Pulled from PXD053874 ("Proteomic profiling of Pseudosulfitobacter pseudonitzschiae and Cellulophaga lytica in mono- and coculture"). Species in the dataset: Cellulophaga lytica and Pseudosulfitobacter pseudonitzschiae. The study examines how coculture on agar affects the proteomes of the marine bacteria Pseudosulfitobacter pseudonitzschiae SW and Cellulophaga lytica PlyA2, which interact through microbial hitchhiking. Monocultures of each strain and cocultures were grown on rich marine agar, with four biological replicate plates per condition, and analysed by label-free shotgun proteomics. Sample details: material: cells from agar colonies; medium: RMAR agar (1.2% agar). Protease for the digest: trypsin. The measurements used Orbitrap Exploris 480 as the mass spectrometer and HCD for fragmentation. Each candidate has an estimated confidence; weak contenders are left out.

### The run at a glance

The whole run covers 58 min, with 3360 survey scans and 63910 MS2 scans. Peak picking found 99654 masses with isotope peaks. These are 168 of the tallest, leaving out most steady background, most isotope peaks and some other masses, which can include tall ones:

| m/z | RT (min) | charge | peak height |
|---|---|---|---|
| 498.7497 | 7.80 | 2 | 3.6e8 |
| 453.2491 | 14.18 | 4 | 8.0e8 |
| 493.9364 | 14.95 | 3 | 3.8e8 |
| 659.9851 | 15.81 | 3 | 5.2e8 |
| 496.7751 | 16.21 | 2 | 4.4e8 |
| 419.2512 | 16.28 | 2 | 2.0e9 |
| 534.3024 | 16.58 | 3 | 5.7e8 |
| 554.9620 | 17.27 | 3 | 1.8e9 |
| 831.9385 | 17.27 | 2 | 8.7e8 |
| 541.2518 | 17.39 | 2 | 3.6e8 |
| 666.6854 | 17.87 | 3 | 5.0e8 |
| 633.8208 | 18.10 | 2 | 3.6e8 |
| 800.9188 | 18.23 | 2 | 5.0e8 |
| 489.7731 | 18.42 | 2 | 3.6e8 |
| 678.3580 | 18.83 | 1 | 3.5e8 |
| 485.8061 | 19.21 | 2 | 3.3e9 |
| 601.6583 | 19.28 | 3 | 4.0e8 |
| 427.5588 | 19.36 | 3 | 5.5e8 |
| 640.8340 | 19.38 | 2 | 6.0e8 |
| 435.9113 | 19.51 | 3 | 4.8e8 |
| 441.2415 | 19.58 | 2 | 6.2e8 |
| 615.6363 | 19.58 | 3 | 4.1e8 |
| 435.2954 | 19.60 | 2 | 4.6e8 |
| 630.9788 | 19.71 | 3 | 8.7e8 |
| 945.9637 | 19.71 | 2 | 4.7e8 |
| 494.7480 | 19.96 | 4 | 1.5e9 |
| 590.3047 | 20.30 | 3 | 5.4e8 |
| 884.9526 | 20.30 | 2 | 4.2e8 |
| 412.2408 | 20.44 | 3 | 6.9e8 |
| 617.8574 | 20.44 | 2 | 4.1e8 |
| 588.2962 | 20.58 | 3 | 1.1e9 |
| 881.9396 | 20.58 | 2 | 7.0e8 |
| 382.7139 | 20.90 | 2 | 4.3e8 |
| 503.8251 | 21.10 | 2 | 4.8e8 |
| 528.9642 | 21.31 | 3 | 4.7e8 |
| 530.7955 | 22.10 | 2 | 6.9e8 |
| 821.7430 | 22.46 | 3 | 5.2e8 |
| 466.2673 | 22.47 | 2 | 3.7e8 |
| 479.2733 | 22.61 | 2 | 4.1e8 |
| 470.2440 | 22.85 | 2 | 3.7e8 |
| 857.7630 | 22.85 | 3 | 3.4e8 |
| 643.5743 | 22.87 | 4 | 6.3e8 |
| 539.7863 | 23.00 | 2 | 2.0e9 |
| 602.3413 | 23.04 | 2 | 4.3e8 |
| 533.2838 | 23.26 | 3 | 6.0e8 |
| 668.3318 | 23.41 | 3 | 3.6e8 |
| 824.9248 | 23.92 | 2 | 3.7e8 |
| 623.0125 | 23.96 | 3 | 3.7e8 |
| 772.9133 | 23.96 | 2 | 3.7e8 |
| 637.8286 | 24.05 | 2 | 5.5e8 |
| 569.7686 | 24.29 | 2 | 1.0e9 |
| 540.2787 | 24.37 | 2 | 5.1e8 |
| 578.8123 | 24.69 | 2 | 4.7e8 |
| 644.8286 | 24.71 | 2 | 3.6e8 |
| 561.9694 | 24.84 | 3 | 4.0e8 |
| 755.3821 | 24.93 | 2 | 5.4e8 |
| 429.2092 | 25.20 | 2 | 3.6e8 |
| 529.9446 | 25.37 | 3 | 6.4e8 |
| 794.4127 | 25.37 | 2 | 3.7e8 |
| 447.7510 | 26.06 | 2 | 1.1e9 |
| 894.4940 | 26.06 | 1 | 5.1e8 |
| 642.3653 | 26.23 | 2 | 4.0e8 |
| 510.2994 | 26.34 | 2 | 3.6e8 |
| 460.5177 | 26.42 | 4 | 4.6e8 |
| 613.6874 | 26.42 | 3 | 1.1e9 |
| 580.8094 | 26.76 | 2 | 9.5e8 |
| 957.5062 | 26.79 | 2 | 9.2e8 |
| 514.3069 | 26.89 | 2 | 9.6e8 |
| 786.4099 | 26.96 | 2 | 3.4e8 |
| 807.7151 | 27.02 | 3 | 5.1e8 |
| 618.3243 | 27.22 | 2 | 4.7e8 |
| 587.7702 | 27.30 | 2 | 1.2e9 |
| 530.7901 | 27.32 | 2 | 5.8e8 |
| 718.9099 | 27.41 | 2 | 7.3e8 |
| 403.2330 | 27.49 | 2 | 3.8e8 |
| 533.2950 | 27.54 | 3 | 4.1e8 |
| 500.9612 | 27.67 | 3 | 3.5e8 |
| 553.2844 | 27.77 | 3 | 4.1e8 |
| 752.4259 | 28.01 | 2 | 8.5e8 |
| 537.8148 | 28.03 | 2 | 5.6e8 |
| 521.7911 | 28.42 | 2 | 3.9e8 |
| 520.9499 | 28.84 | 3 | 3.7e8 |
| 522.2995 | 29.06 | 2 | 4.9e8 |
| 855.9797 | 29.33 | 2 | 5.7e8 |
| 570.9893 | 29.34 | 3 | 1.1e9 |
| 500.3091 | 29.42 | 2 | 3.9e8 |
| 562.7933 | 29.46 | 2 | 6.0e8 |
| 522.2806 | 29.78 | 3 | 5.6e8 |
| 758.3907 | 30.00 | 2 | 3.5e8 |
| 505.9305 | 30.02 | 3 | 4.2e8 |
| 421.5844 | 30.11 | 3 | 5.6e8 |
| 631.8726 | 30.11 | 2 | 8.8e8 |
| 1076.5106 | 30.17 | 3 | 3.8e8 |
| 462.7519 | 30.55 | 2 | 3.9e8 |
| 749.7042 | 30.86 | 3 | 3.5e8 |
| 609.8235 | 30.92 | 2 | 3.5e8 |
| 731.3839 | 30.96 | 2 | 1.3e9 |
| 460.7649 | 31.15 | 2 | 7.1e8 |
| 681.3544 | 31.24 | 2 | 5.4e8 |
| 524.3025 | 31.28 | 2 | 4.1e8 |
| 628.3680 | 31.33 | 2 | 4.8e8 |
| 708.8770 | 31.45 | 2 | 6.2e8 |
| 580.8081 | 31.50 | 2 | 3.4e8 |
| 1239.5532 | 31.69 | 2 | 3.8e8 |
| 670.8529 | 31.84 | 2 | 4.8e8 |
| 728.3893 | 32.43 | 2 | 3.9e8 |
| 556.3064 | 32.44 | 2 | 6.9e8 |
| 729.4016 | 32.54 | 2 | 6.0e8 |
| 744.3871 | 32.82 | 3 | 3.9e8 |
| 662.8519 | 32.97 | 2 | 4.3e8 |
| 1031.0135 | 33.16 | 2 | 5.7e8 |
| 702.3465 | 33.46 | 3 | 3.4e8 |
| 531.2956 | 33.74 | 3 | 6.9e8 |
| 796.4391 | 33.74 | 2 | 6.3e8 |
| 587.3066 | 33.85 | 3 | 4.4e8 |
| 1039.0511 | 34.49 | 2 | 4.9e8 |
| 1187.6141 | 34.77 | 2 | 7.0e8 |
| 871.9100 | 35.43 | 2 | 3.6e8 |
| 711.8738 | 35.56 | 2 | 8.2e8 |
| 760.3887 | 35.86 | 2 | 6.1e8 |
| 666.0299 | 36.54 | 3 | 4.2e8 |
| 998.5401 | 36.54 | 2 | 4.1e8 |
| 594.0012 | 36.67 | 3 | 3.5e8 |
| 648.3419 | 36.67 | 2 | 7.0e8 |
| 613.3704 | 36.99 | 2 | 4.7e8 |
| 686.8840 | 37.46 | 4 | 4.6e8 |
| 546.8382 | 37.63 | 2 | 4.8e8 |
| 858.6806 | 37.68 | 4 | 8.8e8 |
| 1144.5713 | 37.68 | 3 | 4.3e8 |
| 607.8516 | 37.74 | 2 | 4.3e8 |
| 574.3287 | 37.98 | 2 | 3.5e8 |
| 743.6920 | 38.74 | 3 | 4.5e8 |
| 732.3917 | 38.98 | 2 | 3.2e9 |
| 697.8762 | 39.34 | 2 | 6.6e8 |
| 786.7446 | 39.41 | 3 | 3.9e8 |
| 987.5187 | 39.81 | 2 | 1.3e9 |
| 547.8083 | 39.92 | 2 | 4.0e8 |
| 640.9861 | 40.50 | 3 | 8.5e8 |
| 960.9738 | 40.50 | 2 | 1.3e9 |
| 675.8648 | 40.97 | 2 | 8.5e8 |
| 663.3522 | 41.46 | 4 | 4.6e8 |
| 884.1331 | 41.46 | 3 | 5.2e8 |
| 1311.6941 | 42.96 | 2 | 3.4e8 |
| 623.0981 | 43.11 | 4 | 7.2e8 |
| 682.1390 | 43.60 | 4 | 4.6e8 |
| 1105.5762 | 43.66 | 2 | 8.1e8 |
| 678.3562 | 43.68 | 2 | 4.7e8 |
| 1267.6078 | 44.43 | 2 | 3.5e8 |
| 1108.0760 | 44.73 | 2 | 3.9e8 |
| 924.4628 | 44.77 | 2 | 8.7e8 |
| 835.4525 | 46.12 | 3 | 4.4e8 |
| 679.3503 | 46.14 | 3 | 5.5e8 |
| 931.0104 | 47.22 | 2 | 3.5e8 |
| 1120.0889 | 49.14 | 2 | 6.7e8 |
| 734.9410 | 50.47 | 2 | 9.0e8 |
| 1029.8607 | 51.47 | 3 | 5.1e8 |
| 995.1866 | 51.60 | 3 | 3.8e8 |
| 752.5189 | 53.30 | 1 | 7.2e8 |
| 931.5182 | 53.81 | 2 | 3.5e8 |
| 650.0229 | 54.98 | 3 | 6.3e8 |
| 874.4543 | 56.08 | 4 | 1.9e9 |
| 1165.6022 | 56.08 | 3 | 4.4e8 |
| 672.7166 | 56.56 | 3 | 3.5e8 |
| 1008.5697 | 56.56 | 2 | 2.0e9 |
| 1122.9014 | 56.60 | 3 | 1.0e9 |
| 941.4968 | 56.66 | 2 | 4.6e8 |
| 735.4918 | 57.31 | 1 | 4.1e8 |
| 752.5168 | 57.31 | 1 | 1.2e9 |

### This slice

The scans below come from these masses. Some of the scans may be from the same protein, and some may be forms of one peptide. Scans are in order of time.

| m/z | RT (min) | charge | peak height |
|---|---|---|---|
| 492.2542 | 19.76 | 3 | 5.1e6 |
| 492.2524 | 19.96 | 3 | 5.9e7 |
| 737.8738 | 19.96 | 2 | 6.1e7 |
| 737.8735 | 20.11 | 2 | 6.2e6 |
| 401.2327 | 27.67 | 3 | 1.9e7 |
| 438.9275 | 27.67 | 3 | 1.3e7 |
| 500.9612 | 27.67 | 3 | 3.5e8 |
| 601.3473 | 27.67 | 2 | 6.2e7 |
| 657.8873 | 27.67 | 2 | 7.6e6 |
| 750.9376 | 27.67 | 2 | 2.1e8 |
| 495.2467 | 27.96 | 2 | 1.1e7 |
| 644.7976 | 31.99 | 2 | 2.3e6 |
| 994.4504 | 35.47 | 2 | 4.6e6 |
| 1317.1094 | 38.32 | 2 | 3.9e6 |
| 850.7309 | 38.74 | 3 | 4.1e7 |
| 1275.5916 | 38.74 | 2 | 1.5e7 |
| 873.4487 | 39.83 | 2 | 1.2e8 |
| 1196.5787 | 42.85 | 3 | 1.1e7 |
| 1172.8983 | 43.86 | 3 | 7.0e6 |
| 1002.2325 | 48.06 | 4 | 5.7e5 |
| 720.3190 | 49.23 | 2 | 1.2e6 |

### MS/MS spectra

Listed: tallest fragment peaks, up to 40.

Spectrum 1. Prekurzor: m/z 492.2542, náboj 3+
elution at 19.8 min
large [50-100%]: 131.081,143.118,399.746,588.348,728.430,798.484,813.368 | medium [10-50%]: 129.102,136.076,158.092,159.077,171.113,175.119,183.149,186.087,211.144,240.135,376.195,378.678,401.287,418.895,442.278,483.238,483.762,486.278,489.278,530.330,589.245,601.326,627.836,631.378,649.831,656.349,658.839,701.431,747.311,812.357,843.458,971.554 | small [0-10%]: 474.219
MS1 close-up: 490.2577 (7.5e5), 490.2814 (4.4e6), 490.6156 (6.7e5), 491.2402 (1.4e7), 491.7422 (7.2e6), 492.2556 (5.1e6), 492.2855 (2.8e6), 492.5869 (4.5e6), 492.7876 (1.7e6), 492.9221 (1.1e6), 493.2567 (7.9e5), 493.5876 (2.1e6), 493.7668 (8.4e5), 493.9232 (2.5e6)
Annotation:
m/z 175.119: y1
m/z 401.287: y3
m/z 530.330: y4
m/z 631.378: y5
m/z 728.430: y6
m/z 843.458: y7
m/z 971.554: y8
m/z 486.278: y8++
m/z 601.326: y10++
m/z 658.839: y11++
m/z 159.077: b2
m/z 747.311: b7
m/z 158.092: y1-NH3
m/z 649.831: y11-H2O++
m/z 131.081: a2
m/z 474.219: int DTEK
Ranked matches:
1. SADTEKDPTEILR, 99%
Source protein: Glycosyl hydrolase family 32 domain protein (Celly_0406, F0RIB5)
Another precursor seems to contribute: NAPLVLSNR (2+), giving b2 186.087, y3 376.195, y4 489.278, y5 588.348, y6 701.431, y7 798.484

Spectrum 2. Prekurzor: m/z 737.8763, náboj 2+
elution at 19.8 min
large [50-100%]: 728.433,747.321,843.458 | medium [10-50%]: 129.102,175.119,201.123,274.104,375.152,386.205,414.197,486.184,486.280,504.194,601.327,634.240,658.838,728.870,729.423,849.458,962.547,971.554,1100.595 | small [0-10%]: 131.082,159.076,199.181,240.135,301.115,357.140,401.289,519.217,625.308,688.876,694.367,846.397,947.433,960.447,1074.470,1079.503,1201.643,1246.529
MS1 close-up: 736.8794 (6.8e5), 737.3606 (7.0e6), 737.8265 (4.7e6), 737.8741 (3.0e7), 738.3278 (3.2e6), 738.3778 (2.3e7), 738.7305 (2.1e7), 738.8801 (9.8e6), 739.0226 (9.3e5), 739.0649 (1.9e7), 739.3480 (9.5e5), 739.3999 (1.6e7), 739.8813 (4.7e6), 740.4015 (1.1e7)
Same neutral mass as scan 1, in a different charge state and at about the same time. Recurring here: that scan's y1, y3, y6, y7, y8, y8++, y10++ and y11++.
Annotation:
m/z 175.119: y1
m/z 401.289: y3
m/z 728.433: y6
m/z 843.458: y7
m/z 971.554: y8
m/z 486.280: y8++
m/z 1100.595: y9
m/z 1201.643: y10
m/z 601.327: y10++
m/z 658.838: y11++
m/z 159.076: b2
m/z 274.104: b3
m/z 375.152: b4
m/z 504.194: b5
m/z 747.321: b7
m/z 1074.470: b10
m/z 357.140: b4-H2O
m/z 486.184: b5-H2O
m/z 131.082: a2
m/z 728.870: parent-H2O++
Ranked matches:
1. SADTEKDPTEILR, 99%
Source protein: Glycosyl hydrolase family 32 domain protein (Celly_0406, F0RIB5)
Another precursor seems to contribute: DIDGNNVIDDNDR (2+), giving y4 519.217, y5 634.240, y7 846.397, y11 1246.529

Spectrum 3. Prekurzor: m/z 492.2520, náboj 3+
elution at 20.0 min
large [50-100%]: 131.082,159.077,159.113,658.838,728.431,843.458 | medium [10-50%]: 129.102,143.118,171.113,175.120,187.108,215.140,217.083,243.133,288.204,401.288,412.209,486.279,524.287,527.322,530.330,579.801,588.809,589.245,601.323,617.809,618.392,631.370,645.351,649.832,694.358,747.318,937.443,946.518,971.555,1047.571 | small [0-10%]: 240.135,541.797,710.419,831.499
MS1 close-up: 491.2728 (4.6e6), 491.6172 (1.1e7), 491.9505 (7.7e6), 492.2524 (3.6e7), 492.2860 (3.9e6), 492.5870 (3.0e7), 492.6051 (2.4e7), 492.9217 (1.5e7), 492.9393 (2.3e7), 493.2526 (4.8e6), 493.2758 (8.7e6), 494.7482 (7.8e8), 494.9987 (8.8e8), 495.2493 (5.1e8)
The same neutral mass as scan 2, at another charge and at about the same time. Recurring here: scan 2's y1, y3, y6, y7, y8, y8++, y10++ and y11++.
Annotation:
m/z 175.120: y1
m/z 288.204: y2
m/z 401.288: y3
m/z 530.330: y4
m/z 728.431: y6
m/z 843.458: y7
m/z 971.555: y8
m/z 486.279: y8++
m/z 601.323: y10++
m/z 658.838: y11++
m/z 694.358: y12++
m/z 159.077: b2
m/z 747.318: b7
m/z 710.419: y6-H2O
m/z 541.797: y9-H2O++
m/z 649.832: y11-H2O++
m/z 131.082: a2
m/z 215.140: int EI-CO
m/z 217.083: int DT
m/z 243.133: int EI
Ranked matches:
1. SADTEKDPTEILR, 99%
Source protein: Glycosyl hydrolase family 32 domain protein (Celly_0406, F0RIB5)

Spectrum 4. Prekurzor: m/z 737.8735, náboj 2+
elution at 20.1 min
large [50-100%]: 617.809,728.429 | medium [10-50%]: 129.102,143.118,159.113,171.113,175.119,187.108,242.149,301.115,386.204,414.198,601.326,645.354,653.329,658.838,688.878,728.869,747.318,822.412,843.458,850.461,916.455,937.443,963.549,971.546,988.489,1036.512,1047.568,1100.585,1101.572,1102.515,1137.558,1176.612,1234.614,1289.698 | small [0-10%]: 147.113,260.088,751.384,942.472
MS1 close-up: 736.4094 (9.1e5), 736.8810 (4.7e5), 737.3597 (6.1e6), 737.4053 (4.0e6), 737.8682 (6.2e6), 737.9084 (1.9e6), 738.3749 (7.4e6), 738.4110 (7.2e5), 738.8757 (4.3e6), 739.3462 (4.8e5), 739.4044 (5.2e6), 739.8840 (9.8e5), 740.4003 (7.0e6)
The same neutral mass as scan 3, in a different charge state and at about the same time. Shared peaks include scan 3's b7, y1, y6, y7, y8, y10++ and y11++.
Annotation:
m/z 175.119: y1
m/z 728.429: y6
m/z 843.458: y7
m/z 971.546: y8
m/z 1100.585: y9
m/z 601.326: y10++
m/z 658.838: y11++
m/z 747.318: b7
m/z 728.869: parent-H2O++
Ranked matches:
1. SADTEKDPTEILR, 99%
Source protein: Glycosyl hydrolase family 32 domain protein (Celly_0406, F0RIB5)

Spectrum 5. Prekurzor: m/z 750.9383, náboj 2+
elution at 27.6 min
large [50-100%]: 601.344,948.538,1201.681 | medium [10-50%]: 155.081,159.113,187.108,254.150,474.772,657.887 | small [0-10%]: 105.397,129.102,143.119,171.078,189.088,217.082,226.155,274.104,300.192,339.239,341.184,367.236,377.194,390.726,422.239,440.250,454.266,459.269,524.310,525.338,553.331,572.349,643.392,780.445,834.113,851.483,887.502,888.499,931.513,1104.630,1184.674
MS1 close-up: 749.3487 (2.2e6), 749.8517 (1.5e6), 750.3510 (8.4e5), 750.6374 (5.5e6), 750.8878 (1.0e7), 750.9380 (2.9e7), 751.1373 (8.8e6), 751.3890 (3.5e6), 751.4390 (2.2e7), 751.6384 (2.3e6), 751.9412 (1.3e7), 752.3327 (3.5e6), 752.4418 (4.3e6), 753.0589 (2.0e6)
Annotation:
m/z 459.269: y4
m/z 572.349: y5
m/z 643.392: y6
m/z 780.445: y7
m/z 390.726: y7++
m/z 851.483: y8
m/z 948.538: y9
m/z 474.772: y9++
m/z 524.310: y10++
m/z 1104.630: y11
m/z 1201.681: y12
m/z 601.344: y12++
m/z 657.887: y13++
m/z 187.108: b2
m/z 300.192: b3
m/z 454.266: b5
m/z 553.331: b6
m/z 931.513: y9-NH3
m/z 159.113: a2
m/z 525.338: a6
m/z 155.081: int PG
m/z 254.150: int PGV
m/z 367.236: int VIPG
m/z 377.194: int PAHA
m/z 422.239: int PGVPA
Ranked matches:
1. SVIPGVPAHAIGLNR, 99%
Source protein: Glycosyl hydrolase family 32 domain protein (Celly_0406, F0RIB5)

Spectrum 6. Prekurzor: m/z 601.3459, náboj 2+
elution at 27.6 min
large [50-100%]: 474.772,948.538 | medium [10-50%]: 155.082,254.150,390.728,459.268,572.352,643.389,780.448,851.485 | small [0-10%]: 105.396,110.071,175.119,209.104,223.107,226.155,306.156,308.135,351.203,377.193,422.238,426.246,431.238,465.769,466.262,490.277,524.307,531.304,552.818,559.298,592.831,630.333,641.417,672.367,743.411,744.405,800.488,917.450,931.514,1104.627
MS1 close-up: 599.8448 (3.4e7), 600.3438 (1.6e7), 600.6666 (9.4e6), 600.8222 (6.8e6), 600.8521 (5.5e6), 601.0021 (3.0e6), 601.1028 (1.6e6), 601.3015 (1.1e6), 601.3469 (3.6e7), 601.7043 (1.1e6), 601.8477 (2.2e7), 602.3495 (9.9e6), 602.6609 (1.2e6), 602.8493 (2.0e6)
Compared with scan 5, the neutral mass is about 299.18 Da lighter. The two peak together, so the shorter may have broken off the longer in the ion source. Shared peaks include that scan's y6, y7, y7++, y8, y9, y9++, y10++ and y11. Moved by the same mass: scan 5's b5 to 155.082 (b2 here), b6 to 254.150 (b3 here).
Annotation:
m/z 175.119: y1
m/z 459.268: y4
m/z 572.352: y5
m/z 643.389: y6
m/z 780.448: y7
m/z 390.728: y7++
m/z 851.485: y8
m/z 426.246: y8++
m/z 948.538: y9
m/z 474.772: y9++
m/z 524.307: y10++
m/z 1104.627: y11
m/z 552.818: y11++
m/z 155.082: b2
m/z 254.150: b3
m/z 351.203: b4
m/z 422.238: b5
m/z 559.298: b6
m/z 630.333: b7
m/z 931.514: y9-NH3
m/z 466.262: y9-NH3++
m/z 226.155: a3
m/z 531.304: a6
m/z 592.831: parent-NH3++
m/z 209.104: int AH
m/z 306.156: int PAH
m/z 377.193: int PAHA
m/z 490.277: int PAHAI
m/z 110.071: Imm-H
Ranked matches:
1. PGVPAHAIGLNR, 99%
Source protein: Glycosyl hydrolase family 32 domain protein (Celly_0406, F0RIB5)

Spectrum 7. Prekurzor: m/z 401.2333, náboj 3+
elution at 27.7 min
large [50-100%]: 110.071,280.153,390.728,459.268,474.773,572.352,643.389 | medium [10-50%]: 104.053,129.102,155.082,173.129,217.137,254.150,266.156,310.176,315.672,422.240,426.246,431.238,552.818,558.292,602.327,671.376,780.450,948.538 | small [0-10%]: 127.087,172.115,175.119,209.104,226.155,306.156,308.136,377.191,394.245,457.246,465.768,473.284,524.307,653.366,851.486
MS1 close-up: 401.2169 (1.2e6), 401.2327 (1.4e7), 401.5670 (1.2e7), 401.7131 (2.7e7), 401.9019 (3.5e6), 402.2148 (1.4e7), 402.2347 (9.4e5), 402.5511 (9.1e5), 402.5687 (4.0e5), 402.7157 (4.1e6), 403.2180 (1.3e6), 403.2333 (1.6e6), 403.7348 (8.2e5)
Same neutral mass as scan 6, at another charge and at about the same time. Recurring here: scan 6's y7, y7++, y8, y8++, y9, y9++, y10++ and y11++.
Annotation:
m/z 175.119: y1
m/z 459.268: y4
m/z 572.352: y5
m/z 643.389: y6
m/z 780.450: y7
m/z 390.728: y7++
m/z 851.486: y8
m/z 426.246: y8++
m/z 948.538: y9
m/z 474.773: y9++
m/z 524.307: y10++
m/z 552.818: y11++
m/z 155.082: b2
m/z 254.150: b3
m/z 422.240: b5
m/z 280.153: b6++
m/z 315.672: b7++
m/z 127.087: a2
m/z 226.155: a3
m/z 394.245: a5
m/z 209.104: int AH
m/z 306.156: int PAH
m/z 377.191: int PAHA
m/z 110.071: Imm-H
Ranked matches:
1. PGVPAHAIGLNR, 99%
Source protein: Glycosyl hydrolase family 32 domain protein (Celly_0406, F0RIB5)

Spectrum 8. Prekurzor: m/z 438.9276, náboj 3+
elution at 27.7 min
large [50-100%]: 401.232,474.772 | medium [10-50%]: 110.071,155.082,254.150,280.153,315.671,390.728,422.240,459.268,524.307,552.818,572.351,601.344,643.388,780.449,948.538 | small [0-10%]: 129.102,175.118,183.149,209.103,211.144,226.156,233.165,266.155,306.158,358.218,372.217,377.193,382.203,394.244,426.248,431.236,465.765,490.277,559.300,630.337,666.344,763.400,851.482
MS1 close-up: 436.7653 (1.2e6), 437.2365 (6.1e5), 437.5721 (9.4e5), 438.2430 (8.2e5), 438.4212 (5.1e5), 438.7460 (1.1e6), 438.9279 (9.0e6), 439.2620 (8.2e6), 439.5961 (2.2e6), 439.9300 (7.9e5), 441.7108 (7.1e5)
Against scan 7, the neutral mass is about 113.08 Da heavier. The two peak together, so the shorter may have broken off the longer in the ion source. Recurring here: scan 7's y7, y7++, y8, y8++, y9, y9++, y10++ and y11++. Shifted by that mass, divided by the ion's charge: that scan's b7++ to 372.217 (b8++ here).
Annotation:
m/z 175.118: y1
m/z 459.268: y4
m/z 572.351: y5
m/z 643.388: y6
m/z 780.449: y7
m/z 390.728: y7++
m/z 851.482: y8
m/z 426.248: y8++
m/z 948.538: y9
m/z 474.772: y9++
m/z 524.307: y10++
m/z 552.818: y11++
m/z 601.344: y12++
m/z 401.232: y12+++
m/z 211.144: b2
m/z 372.217: b8++
m/z 183.149: a2
m/z 155.082: int PG
m/z 209.103: int AH
m/z 254.150: int PGV
m/z 306.158: int PAH
m/z 377.193: int PAHA
m/z 422.240: int PGVPA
m/z 490.277: int PAHAI
m/z 559.300: int PGVPAH
m/z 110.071: Imm-H
Ranked matches:
1. IPGVPAHAIGLNR, 99%
Source protein: Glycosyl hydrolase family 32 domain protein (Celly_0406, F0RIB5)

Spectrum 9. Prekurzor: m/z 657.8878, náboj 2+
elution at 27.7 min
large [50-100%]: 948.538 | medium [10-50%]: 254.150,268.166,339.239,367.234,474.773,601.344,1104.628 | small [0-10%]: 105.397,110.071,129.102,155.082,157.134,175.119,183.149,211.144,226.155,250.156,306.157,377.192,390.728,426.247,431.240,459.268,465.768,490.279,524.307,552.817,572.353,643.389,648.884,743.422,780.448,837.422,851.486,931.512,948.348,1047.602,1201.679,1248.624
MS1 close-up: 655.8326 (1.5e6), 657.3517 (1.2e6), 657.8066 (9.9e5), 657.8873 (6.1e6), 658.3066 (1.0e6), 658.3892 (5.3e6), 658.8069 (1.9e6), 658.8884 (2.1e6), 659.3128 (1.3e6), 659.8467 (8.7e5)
The same neutral mass as scan 8, in a different charge state and at about the same time. Shared peaks include that scan's y7++, y8, y8++, y9, y9++, y10++, y11++ and y12++.
Annotation:
m/z 175.119: y1
m/z 459.268: y4
m/z 572.353: y5
m/z 643.389: y6
m/z 780.448: y7
m/z 390.728: y7++
m/z 851.486: y8
m/z 426.247: y8++
m/z 948.538: y9
m/z 474.773: y9++
m/z 1047.602: y10
m/z 524.307: y10++
m/z 1104.628: y11
m/z 552.817: y11++
m/z 1201.679: y12
m/z 601.344: y12++
m/z 211.144: b2
m/z 268.166: b3
m/z 367.234: b4
m/z 743.422: b8
m/z 931.512: y9-NH3
m/z 250.156: b3-H2O
m/z 183.149: a2
m/z 339.239: a4
m/z 648.884: parent-H2O++
m/z 155.082: int PG
m/z 254.150: int PGV
m/z 306.157: int PAH
m/z 377.192: int PAHA
m/z 490.279: int PAHAI
m/z 110.071: Imm-H
Ranked matches:
1. IPGVPAHAIGLNR, 99%
Source protein: Glycosyl hydrolase family 32 domain protein (Celly_0406, F0RIB5)

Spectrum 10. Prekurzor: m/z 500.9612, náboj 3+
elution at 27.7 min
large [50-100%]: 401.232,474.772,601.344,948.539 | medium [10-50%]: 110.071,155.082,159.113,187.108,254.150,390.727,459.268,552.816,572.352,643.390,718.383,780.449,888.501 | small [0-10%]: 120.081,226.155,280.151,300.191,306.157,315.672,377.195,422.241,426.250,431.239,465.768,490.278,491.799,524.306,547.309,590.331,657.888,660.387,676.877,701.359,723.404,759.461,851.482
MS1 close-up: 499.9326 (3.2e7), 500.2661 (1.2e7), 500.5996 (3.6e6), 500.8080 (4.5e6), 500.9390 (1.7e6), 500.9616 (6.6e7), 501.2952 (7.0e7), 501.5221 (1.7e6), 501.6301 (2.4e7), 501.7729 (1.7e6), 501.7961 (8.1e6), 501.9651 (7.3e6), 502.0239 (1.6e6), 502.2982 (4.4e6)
Same neutral mass as scan 5, at another charge and at about the same time. Recurring here: scan 5's y7, y7++, y8, y9, y9++, y10++, y12++ and y13++.
Annotation:
m/z 459.268: y4
m/z 572.352: y5
m/z 643.390: y6
m/z 780.449: y7
m/z 390.727: y7++
m/z 851.482: y8
m/z 426.250: y8++
m/z 948.539: y9
m/z 474.772: y9++
m/z 524.306: y10++
m/z 552.816: y11++
m/z 601.344: y12++
m/z 401.232: y12+++
m/z 657.888: y13++
m/z 187.108: b2
m/z 300.191: b3
m/z 159.113: a2
m/z 155.082: int PG
m/z 254.150: int PGV
m/z 306.157: int PAH
m/z 377.195: int PAHA
m/z 422.241: int PGVPA
m/z 490.278: int PAHAI
m/z 110.071: Imm-H
Ranked matches:
1. SVIPGVPAHAIGLNR, 99%
Source protein: Glycosyl hydrolase family 32 domain protein (Celly_0406, F0RIB5)

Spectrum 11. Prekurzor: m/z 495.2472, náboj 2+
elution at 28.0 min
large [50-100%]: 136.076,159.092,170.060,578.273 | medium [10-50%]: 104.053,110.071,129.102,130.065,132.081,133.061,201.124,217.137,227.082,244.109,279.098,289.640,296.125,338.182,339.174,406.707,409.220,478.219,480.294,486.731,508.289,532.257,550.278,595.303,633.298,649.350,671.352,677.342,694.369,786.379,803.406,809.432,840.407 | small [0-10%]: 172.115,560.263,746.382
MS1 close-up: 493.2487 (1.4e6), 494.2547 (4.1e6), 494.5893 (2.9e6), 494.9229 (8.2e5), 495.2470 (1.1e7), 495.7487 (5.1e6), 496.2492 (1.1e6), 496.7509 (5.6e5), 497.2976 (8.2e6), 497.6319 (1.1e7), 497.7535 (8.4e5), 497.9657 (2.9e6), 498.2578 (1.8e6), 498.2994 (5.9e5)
Annotation:
m/z 133.061: y1
m/z 296.125: y2
m/z 532.257: y4
m/z 633.298: y5
m/z 746.382: y6
m/z 803.406: y7
m/z 244.109: b2
m/z 595.303: b5
m/z 694.369: b6
m/z 279.098: y2-NH3
m/z 786.379: y7-NH3
m/z 486.731: parent-NH3++
m/z 338.182: int THV
m/z 409.220: int GLTH
m/z 110.071: Imm-H
m/z 136.076: Imm-Y
m/z 159.092: Imm-W
Ranked matches:
1. WGLTHVYN, 99%
Source protein: Glycosyl hydrolase family 32 domain protein (Celly_0406, F0RIB5)

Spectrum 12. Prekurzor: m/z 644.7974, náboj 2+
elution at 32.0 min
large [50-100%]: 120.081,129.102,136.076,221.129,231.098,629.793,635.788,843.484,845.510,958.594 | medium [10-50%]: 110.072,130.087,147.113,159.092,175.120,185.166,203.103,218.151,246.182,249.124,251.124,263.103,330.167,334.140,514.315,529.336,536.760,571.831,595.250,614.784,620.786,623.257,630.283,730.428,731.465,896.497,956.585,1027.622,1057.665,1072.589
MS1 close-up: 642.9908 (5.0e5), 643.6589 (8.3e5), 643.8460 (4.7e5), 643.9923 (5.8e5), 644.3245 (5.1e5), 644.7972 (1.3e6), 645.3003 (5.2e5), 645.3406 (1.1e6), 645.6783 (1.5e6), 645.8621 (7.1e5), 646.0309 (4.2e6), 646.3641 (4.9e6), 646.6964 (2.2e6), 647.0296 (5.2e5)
Annotation: nothing assigned
Ranked matches: none found

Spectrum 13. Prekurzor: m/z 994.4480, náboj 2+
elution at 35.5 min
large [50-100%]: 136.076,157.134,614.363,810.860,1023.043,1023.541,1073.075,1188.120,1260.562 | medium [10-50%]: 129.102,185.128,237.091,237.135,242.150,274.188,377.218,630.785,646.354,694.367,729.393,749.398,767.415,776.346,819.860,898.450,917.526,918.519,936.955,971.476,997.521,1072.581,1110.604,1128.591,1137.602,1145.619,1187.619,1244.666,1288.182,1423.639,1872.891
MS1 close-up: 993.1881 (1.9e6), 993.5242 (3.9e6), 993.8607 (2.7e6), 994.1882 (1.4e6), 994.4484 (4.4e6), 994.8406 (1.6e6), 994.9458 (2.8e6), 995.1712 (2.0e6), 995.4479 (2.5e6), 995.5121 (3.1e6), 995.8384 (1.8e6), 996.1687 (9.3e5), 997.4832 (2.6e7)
Annotation:
m/z 237.091: y2
m/z 694.367: b6
m/z 971.476: b8
m/z 1260.562: b11
m/z 630.785: b11++
m/z 1423.639: b12
m/z 776.346: b13++
m/z 819.860: b14++
m/z 810.860: b14-H2O++
m/z 136.076: Imm-Y
Ranked matches:
1. WGLTHVYNSSDYQSIMS, 90%
Source protein: Glycosyl hydrolase family 32 domain protein (Celly_0406, F0RIB5)

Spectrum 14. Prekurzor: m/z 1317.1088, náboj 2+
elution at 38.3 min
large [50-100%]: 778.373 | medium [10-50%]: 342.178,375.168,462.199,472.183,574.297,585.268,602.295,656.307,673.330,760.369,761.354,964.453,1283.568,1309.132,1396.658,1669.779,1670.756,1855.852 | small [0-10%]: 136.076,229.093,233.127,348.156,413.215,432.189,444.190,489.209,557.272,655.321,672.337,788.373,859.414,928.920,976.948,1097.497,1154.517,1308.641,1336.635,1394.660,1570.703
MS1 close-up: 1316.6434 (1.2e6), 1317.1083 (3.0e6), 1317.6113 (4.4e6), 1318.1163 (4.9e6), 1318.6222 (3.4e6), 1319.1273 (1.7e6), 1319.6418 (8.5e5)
Annotation:
m/z 778.373: y8
m/z 964.453: y9
m/z 348.156: b3
m/z 462.199: b4
m/z 672.337: b6
m/z 1154.517: b11
m/z 1283.568: b12
m/z 1396.658: b13
m/z 1570.703: b14
m/z 1669.779: b15
m/z 1855.852: b16
m/z 976.948: b17++
m/z 760.369: y8-H2O
m/z 761.354: y8-NH3
m/z 928.920: y17-H2O++
m/z 444.190: b4-H2O
m/z 229.093: int NGG
m/z 342.178: int NGGI
m/z 375.168: int PYN
m/z 432.189: int PYNG
m/z 489.209: int PYNGG
m/z 602.295: int PYNGGI
m/z 136.076: Imm-Y
Ranked matches:
1. SPYNPISNSGHEIC[+71.0371]VWPYNGGIAS, 90%
Source protein: Glycosyl hydrolase family 32 domain protein (Celly_0406, F0RIB5)

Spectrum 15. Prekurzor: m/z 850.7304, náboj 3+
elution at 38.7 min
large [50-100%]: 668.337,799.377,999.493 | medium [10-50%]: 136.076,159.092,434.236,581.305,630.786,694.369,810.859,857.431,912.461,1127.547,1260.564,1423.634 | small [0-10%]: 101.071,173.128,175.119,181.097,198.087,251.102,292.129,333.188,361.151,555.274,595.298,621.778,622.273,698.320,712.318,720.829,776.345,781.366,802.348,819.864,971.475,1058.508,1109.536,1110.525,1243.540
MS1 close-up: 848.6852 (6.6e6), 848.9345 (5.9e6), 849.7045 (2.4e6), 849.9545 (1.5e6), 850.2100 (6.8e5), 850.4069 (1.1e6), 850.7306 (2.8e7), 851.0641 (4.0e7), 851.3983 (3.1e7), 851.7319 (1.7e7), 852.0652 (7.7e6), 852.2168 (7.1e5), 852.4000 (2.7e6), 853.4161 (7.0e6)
Against scan 13, the neutral mass is about 562.29 Da heavier. Recurring here: that scan's b6, b8, b11, b11++, b12, b13++ and b14++. Shifted by that mass: scan 13's y2 to 799.377 (y7 here).
Annotation:
m/z 175.119: y1
m/z 333.188: y3
m/z 434.236: y4
m/z 581.305: y5
m/z 668.337: y6
m/z 799.377: y7
m/z 912.461: y8
m/z 999.493: y9
m/z 1127.547: y10
m/z 595.298: b5
m/z 694.369: b6
m/z 857.431: b7
m/z 971.475: b8
m/z 1058.508: b9
m/z 1260.564: b11
m/z 630.786: b11++
m/z 1423.634: b12
m/z 712.318: b12++
m/z 776.345: b13++
m/z 819.864: b14++
m/z 781.366: y7-H2O
m/z 1109.536: y10-H2O
m/z 1110.525: y10-NH3
m/z 555.274: y10-H2O++
m/z 1243.540: b11-NH3
m/z 621.778: b11-H2O++
m/z 622.273: b11-NH3++
m/z 810.859: b14-H2O++
m/z 292.129: int YQ
m/z 101.071: Imm-Q
m/z 136.076: Imm-Y
m/z 159.092: Imm-W
Ranked matches:
1. WGLTHVYNSSDYQSIMSFTSAR, 99%
Source protein: Glycosyl hydrolase family 32 domain protein (Celly_0406, F0RIB5)

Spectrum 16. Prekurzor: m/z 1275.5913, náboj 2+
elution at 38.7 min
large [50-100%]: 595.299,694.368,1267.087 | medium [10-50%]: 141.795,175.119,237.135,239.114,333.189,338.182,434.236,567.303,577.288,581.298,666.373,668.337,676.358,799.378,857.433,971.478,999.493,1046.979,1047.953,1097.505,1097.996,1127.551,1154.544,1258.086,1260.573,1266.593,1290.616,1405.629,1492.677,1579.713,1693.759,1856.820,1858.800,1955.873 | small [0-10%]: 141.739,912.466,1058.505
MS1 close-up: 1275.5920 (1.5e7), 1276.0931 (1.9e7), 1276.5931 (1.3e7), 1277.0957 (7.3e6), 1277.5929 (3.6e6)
Same neutral mass as scan 15, in a different charge state and at about the same time. Shared peaks include that scan's y3, y4, y5, y6, y7, y8, y9 and y10.
Annotation:
m/z 175.119: y1
m/z 333.189: y3
m/z 434.236: y4
m/z 581.298: y5
m/z 668.337: y6
m/z 799.378: y7
m/z 912.466: y8
m/z 999.493: y9
m/z 1127.551: y10
m/z 1290.616: y11
m/z 1405.629: y12
m/z 1492.677: y13
m/z 1579.713: y14
m/z 1693.759: y15
m/z 1856.820: y16
m/z 1955.873: y17
m/z 1046.979: y18++
m/z 1097.505: y19++
m/z 595.299: b5
m/z 694.368: b6
m/z 857.433: b7
m/z 971.478: b8
m/z 1058.505: b9
m/z 1260.573: b11
m/z 577.288: b5-H2O
m/z 676.358: b6-H2O
m/z 567.303: a5
m/z 666.373: a6
m/z 1266.593: parent-H2O++
m/z 1267.087: parent-NH3++
m/z 237.135: int HV
m/z 239.114: int TH
m/z 338.182: int THV
Ranked matches:
1. WGLTHVYNSSDYQSIMSFTSAR, 98%
Source protein: Glycosyl hydrolase family 32 domain protein (Celly_0406, F0RIB5)

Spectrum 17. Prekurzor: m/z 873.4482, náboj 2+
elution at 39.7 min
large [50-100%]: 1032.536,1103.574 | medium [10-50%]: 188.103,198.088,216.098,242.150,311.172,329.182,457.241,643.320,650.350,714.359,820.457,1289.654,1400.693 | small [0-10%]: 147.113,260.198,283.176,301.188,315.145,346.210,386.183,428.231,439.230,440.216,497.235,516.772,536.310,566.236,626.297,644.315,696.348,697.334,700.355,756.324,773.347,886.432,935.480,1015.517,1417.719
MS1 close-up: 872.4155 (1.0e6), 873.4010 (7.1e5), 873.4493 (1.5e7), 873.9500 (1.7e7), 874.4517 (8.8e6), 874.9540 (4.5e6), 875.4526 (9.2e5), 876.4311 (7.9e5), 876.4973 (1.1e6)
Annotation:
m/z 147.113: y1
m/z 260.198: y2
m/z 536.310: y4
m/z 650.350: y5
m/z 820.457: y7
m/z 935.480: y8
m/z 1032.536: y9
m/z 516.772: y9++
m/z 1103.574: y10
m/z 1289.654: y11
m/z 1417.719: y12
m/z 216.098: b2
m/z 329.182: b3
m/z 457.241: b4
m/z 643.320: b5
m/z 714.359: b6
m/z 1015.517: y9-NH3
m/z 1400.693: y12-NH3
m/z 700.355: y12-H2O++
m/z 198.088: b2-H2O
m/z 311.172: b3-H2O
m/z 439.230: b4-H2O
m/z 440.216: b4-NH3
m/z 626.297: b5-NH3
m/z 696.348: b6-H2O
m/z 697.334: b6-NH3
m/z 188.103: a2
m/z 301.188: a3
m/z 242.150: int IQ
m/z 315.145: int QW
m/z 386.183: int QWA
m/z 428.231: int IQW
m/z 497.235: int PDGIN
Ranked matches:
1. NTIQWAPDGINFEIK, 99%
Source protein: Glycosyl hydrolase family 32 domain protein (Celly_0406, F0RIB5)

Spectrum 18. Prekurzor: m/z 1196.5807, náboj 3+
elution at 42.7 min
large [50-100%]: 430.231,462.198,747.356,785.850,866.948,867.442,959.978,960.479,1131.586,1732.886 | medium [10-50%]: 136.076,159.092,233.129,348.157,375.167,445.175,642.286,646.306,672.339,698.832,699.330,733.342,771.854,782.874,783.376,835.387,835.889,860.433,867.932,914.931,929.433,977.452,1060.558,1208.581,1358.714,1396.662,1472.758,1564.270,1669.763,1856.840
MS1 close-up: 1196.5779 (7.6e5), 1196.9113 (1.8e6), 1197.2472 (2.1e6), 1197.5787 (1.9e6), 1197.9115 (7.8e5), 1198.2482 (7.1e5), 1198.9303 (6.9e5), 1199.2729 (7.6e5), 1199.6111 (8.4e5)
Against scan 14, this peptide measures about 954.52 Da heavier. Shared peaks include scan 14's b3, b4, b6, b13 and b15. Moved by the same mass: that scan's y8 to 1732.886 (y17 here).
Annotation:
m/z 430.231: y4
m/z 646.306: y6
m/z 747.356: y7
m/z 860.433: y8
m/z 1060.558: y10
m/z 1131.586: y11
m/z 1358.714: y14
m/z 1472.758: y15
m/z 1732.886: y17
m/z 866.948: y17++
m/z 959.978: y18++
m/z 348.157: b3
m/z 462.198: b4
m/z 672.339: b6
m/z 642.286: b12++
m/z 1396.662: b13
m/z 698.832: b13++
m/z 785.850: b14++
m/z 1669.763: b15
m/z 835.387: b15++
m/z 1208.581: y22-H2O++
m/z 445.175: b4-NH3
m/z 375.167: int PYN
m/z 136.076: Imm-Y
m/z 159.092: Imm-W
m/z 699.330: b13++ isotope
m/z 835.889: b15++ isotope
m/z 960.479: y18++ isotope
Ranked matches:
1. SPYNPISNSGHEIC[+71.0371]VWPYNGGIASLITTDGPEK, 90%
Source protein: Glycosyl hydrolase family 32 domain protein (Celly_0406, F0RIB5)

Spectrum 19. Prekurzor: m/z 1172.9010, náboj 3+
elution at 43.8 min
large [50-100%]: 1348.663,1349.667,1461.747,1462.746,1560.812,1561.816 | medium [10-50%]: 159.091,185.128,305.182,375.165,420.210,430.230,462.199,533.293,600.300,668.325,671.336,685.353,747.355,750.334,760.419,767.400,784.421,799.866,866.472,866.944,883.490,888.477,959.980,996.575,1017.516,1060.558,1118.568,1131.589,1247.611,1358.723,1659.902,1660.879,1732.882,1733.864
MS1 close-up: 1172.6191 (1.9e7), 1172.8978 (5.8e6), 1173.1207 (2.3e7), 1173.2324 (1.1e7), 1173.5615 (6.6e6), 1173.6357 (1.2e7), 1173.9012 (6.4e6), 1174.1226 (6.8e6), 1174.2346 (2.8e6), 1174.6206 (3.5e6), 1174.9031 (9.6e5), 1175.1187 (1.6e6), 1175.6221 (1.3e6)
Relative to scan 18, the neutral mass is about 71.04 Da lighter. Recurring here: that scan's y4, y7, y10, y11, y14, y17, y17++ and y18++. Shifted by that mass, divided by the ion's charge: scan 18's b14++ to 750.334, b15++ to 799.866.
Annotation:
m/z 430.230: y4
m/z 747.355: y7
m/z 1060.558: y10
m/z 1131.589: y11
m/z 1358.723: y14
m/z 1732.882: y17
m/z 866.944: y17++
m/z 959.980: y18++
m/z 462.199: b4
m/z 750.334: b14++
m/z 799.866: b15++
m/z 375.165: int PYN
m/z 159.091: Imm-W
Ranked matches:
1. SPYNPISNSGHEICVWPYNGGIASLITTDGPEK, 90%
Source protein: Glycosyl hydrolase family 32 domain protein (Celly_0406, F0RIB5)

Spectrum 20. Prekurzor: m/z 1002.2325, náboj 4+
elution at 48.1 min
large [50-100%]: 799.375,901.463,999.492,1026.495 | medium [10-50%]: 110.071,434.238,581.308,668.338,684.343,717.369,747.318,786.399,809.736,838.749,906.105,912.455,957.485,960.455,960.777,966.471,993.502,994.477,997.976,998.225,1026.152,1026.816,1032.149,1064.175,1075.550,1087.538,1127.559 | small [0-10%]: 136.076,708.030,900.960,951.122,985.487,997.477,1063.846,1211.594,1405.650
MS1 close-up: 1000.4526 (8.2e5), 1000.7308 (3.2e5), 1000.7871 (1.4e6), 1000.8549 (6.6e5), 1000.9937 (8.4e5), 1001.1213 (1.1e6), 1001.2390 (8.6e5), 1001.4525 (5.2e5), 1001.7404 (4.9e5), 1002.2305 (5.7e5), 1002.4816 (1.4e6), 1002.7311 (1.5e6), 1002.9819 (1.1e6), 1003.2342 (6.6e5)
Against scan 15, the neutral mass is about 1455.73 Da heavier. Shared peaks include that scan's y4, y5, y6, y7, y8, y9 and y10.
Annotation:
m/z 434.238: y4
m/z 581.308: y5
m/z 668.338: y6
m/z 799.375: y7
m/z 912.455: y8
m/z 999.492: y9
m/z 1127.559: y10
m/z 1405.650: y12
m/z 747.318: b7
m/z 957.485: b17++
m/z 684.343: b18+++
m/z 1075.550: b19++
m/z 717.369: b19+++
m/z 809.736: b21+++
m/z 838.749: b22+++
m/z 906.105: b24+++
m/z 960.455: b25+++
m/z 1032.149: b27+++
m/z 997.976: parent-NH3++++
m/z 110.071: Imm-H
m/z 136.076: Imm-Y
m/z 998.225: parent-NH3++++ isotope
Ranked matches:
1. SADTEKDPTEILRWGLTHVYNSSDYQSIMSFTSAR, 90%
Source protein: Glycosyl hydrolase family 32 domain protein (Celly_0406, F0RIB5)

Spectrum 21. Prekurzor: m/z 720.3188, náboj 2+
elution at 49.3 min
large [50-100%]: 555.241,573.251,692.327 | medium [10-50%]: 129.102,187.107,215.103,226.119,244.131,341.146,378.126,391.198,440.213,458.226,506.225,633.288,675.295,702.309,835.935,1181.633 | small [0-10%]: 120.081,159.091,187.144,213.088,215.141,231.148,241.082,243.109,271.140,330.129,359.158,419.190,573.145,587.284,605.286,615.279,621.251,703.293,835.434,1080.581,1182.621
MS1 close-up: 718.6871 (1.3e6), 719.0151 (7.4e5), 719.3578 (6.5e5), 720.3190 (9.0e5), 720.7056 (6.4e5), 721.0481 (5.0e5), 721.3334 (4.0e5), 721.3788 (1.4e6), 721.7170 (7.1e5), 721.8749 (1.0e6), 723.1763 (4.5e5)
Annotation: nothing assigned
Ranked matches: no peptide assigned

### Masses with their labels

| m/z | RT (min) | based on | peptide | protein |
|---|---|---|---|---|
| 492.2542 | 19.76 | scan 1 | SADTEKDPTEILR | Glycosyl hydrolase family 32 domain protein (F0RIB5) |
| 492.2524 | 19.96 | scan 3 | SADTEKDPTEILR | Glycosyl hydrolase family 32 domain protein (F0RIB5) |
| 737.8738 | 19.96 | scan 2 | SADTEKDPTEILR | Glycosyl hydrolase family 32 domain protein (F0RIB5) |
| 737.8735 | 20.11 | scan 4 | SADTEKDPTEILR | Glycosyl hydrolase family 32 domain protein (F0RIB5) |
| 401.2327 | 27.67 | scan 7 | PGVPAHAIGLNR | Glycosyl hydrolase family 32 domain protein (F0RIB5) |
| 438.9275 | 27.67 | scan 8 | IPGVPAHAIGLNR | Glycosyl hydrolase family 32 domain protein (F0RIB5) |
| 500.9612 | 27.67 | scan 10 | SVIPGVPAHAIGLNR | Glycosyl hydrolase family 32 domain protein (F0RIB5) |
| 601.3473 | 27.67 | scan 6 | PGVPAHAIGLNR | Glycosyl hydrolase family 32 domain protein (F0RIB5) |
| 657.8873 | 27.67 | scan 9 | IPGVPAHAIGLNR | Glycosyl hydrolase family 32 domain protein (F0RIB5) |
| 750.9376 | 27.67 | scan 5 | SVIPGVPAHAIGLNR | Glycosyl hydrolase family 32 domain protein (F0RIB5) |
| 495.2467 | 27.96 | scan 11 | WGLTHVYN | Glycosyl hydrolase family 32 domain protein (F0RIB5) |
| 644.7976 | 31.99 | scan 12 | unknown | - |
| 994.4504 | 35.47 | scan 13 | WGLTHVYNSSDYQSIMS | Glycosyl hydrolase family 32 domain protein (F0RIB5) |
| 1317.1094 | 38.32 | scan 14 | SPYNPISNSGHEIC[+71.0371]VWPYNGGIAS | Glycosyl hydrolase family 32 domain protein (F0RIB5) |
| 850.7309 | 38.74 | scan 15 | WGLTHVYNSSDYQSIMSFTSAR | Glycosyl hydrolase family 32 domain protein (F0RIB5) |
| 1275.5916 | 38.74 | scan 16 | WGLTHVYNSSDYQSIMSFTSAR | Glycosyl hydrolase family 32 domain protein (F0RIB5) |
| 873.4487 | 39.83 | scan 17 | NTIQWAPDGINFEIK | Glycosyl hydrolase family 32 domain protein (F0RIB5) |
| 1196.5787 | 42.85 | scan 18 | SPYNPISNSGHEIC[+71.0371]VWPYNGGIASLITTDGPEK | Glycosyl hydrolase family 32 domain protein (F0RIB5) |
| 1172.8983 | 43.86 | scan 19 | SPYNPISNSGHEICVWPYNGGIASLITTDGPEK | Glycosyl hydrolase family 32 domain protein (F0RIB5) |
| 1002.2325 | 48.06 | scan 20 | SADTEKDPTEILRWGLTHVYNSSDYQSIMSFTSAR | Glycosyl hydrolase family 32 domain protein (F0RIB5) |
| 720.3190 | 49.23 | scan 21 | unknown | - |

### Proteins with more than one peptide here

- Scans 1, 2, 3, 4, 5, 6, 7, 8, 9, 10, 11, 13, 14, 15, 16, 17, 18, 19 and 20: 11 peptides of Glycosyl hydrolase family 32 domain protein (Celly_0406, F0RIB5). These scans cover residues 299-396 of its 408 residues.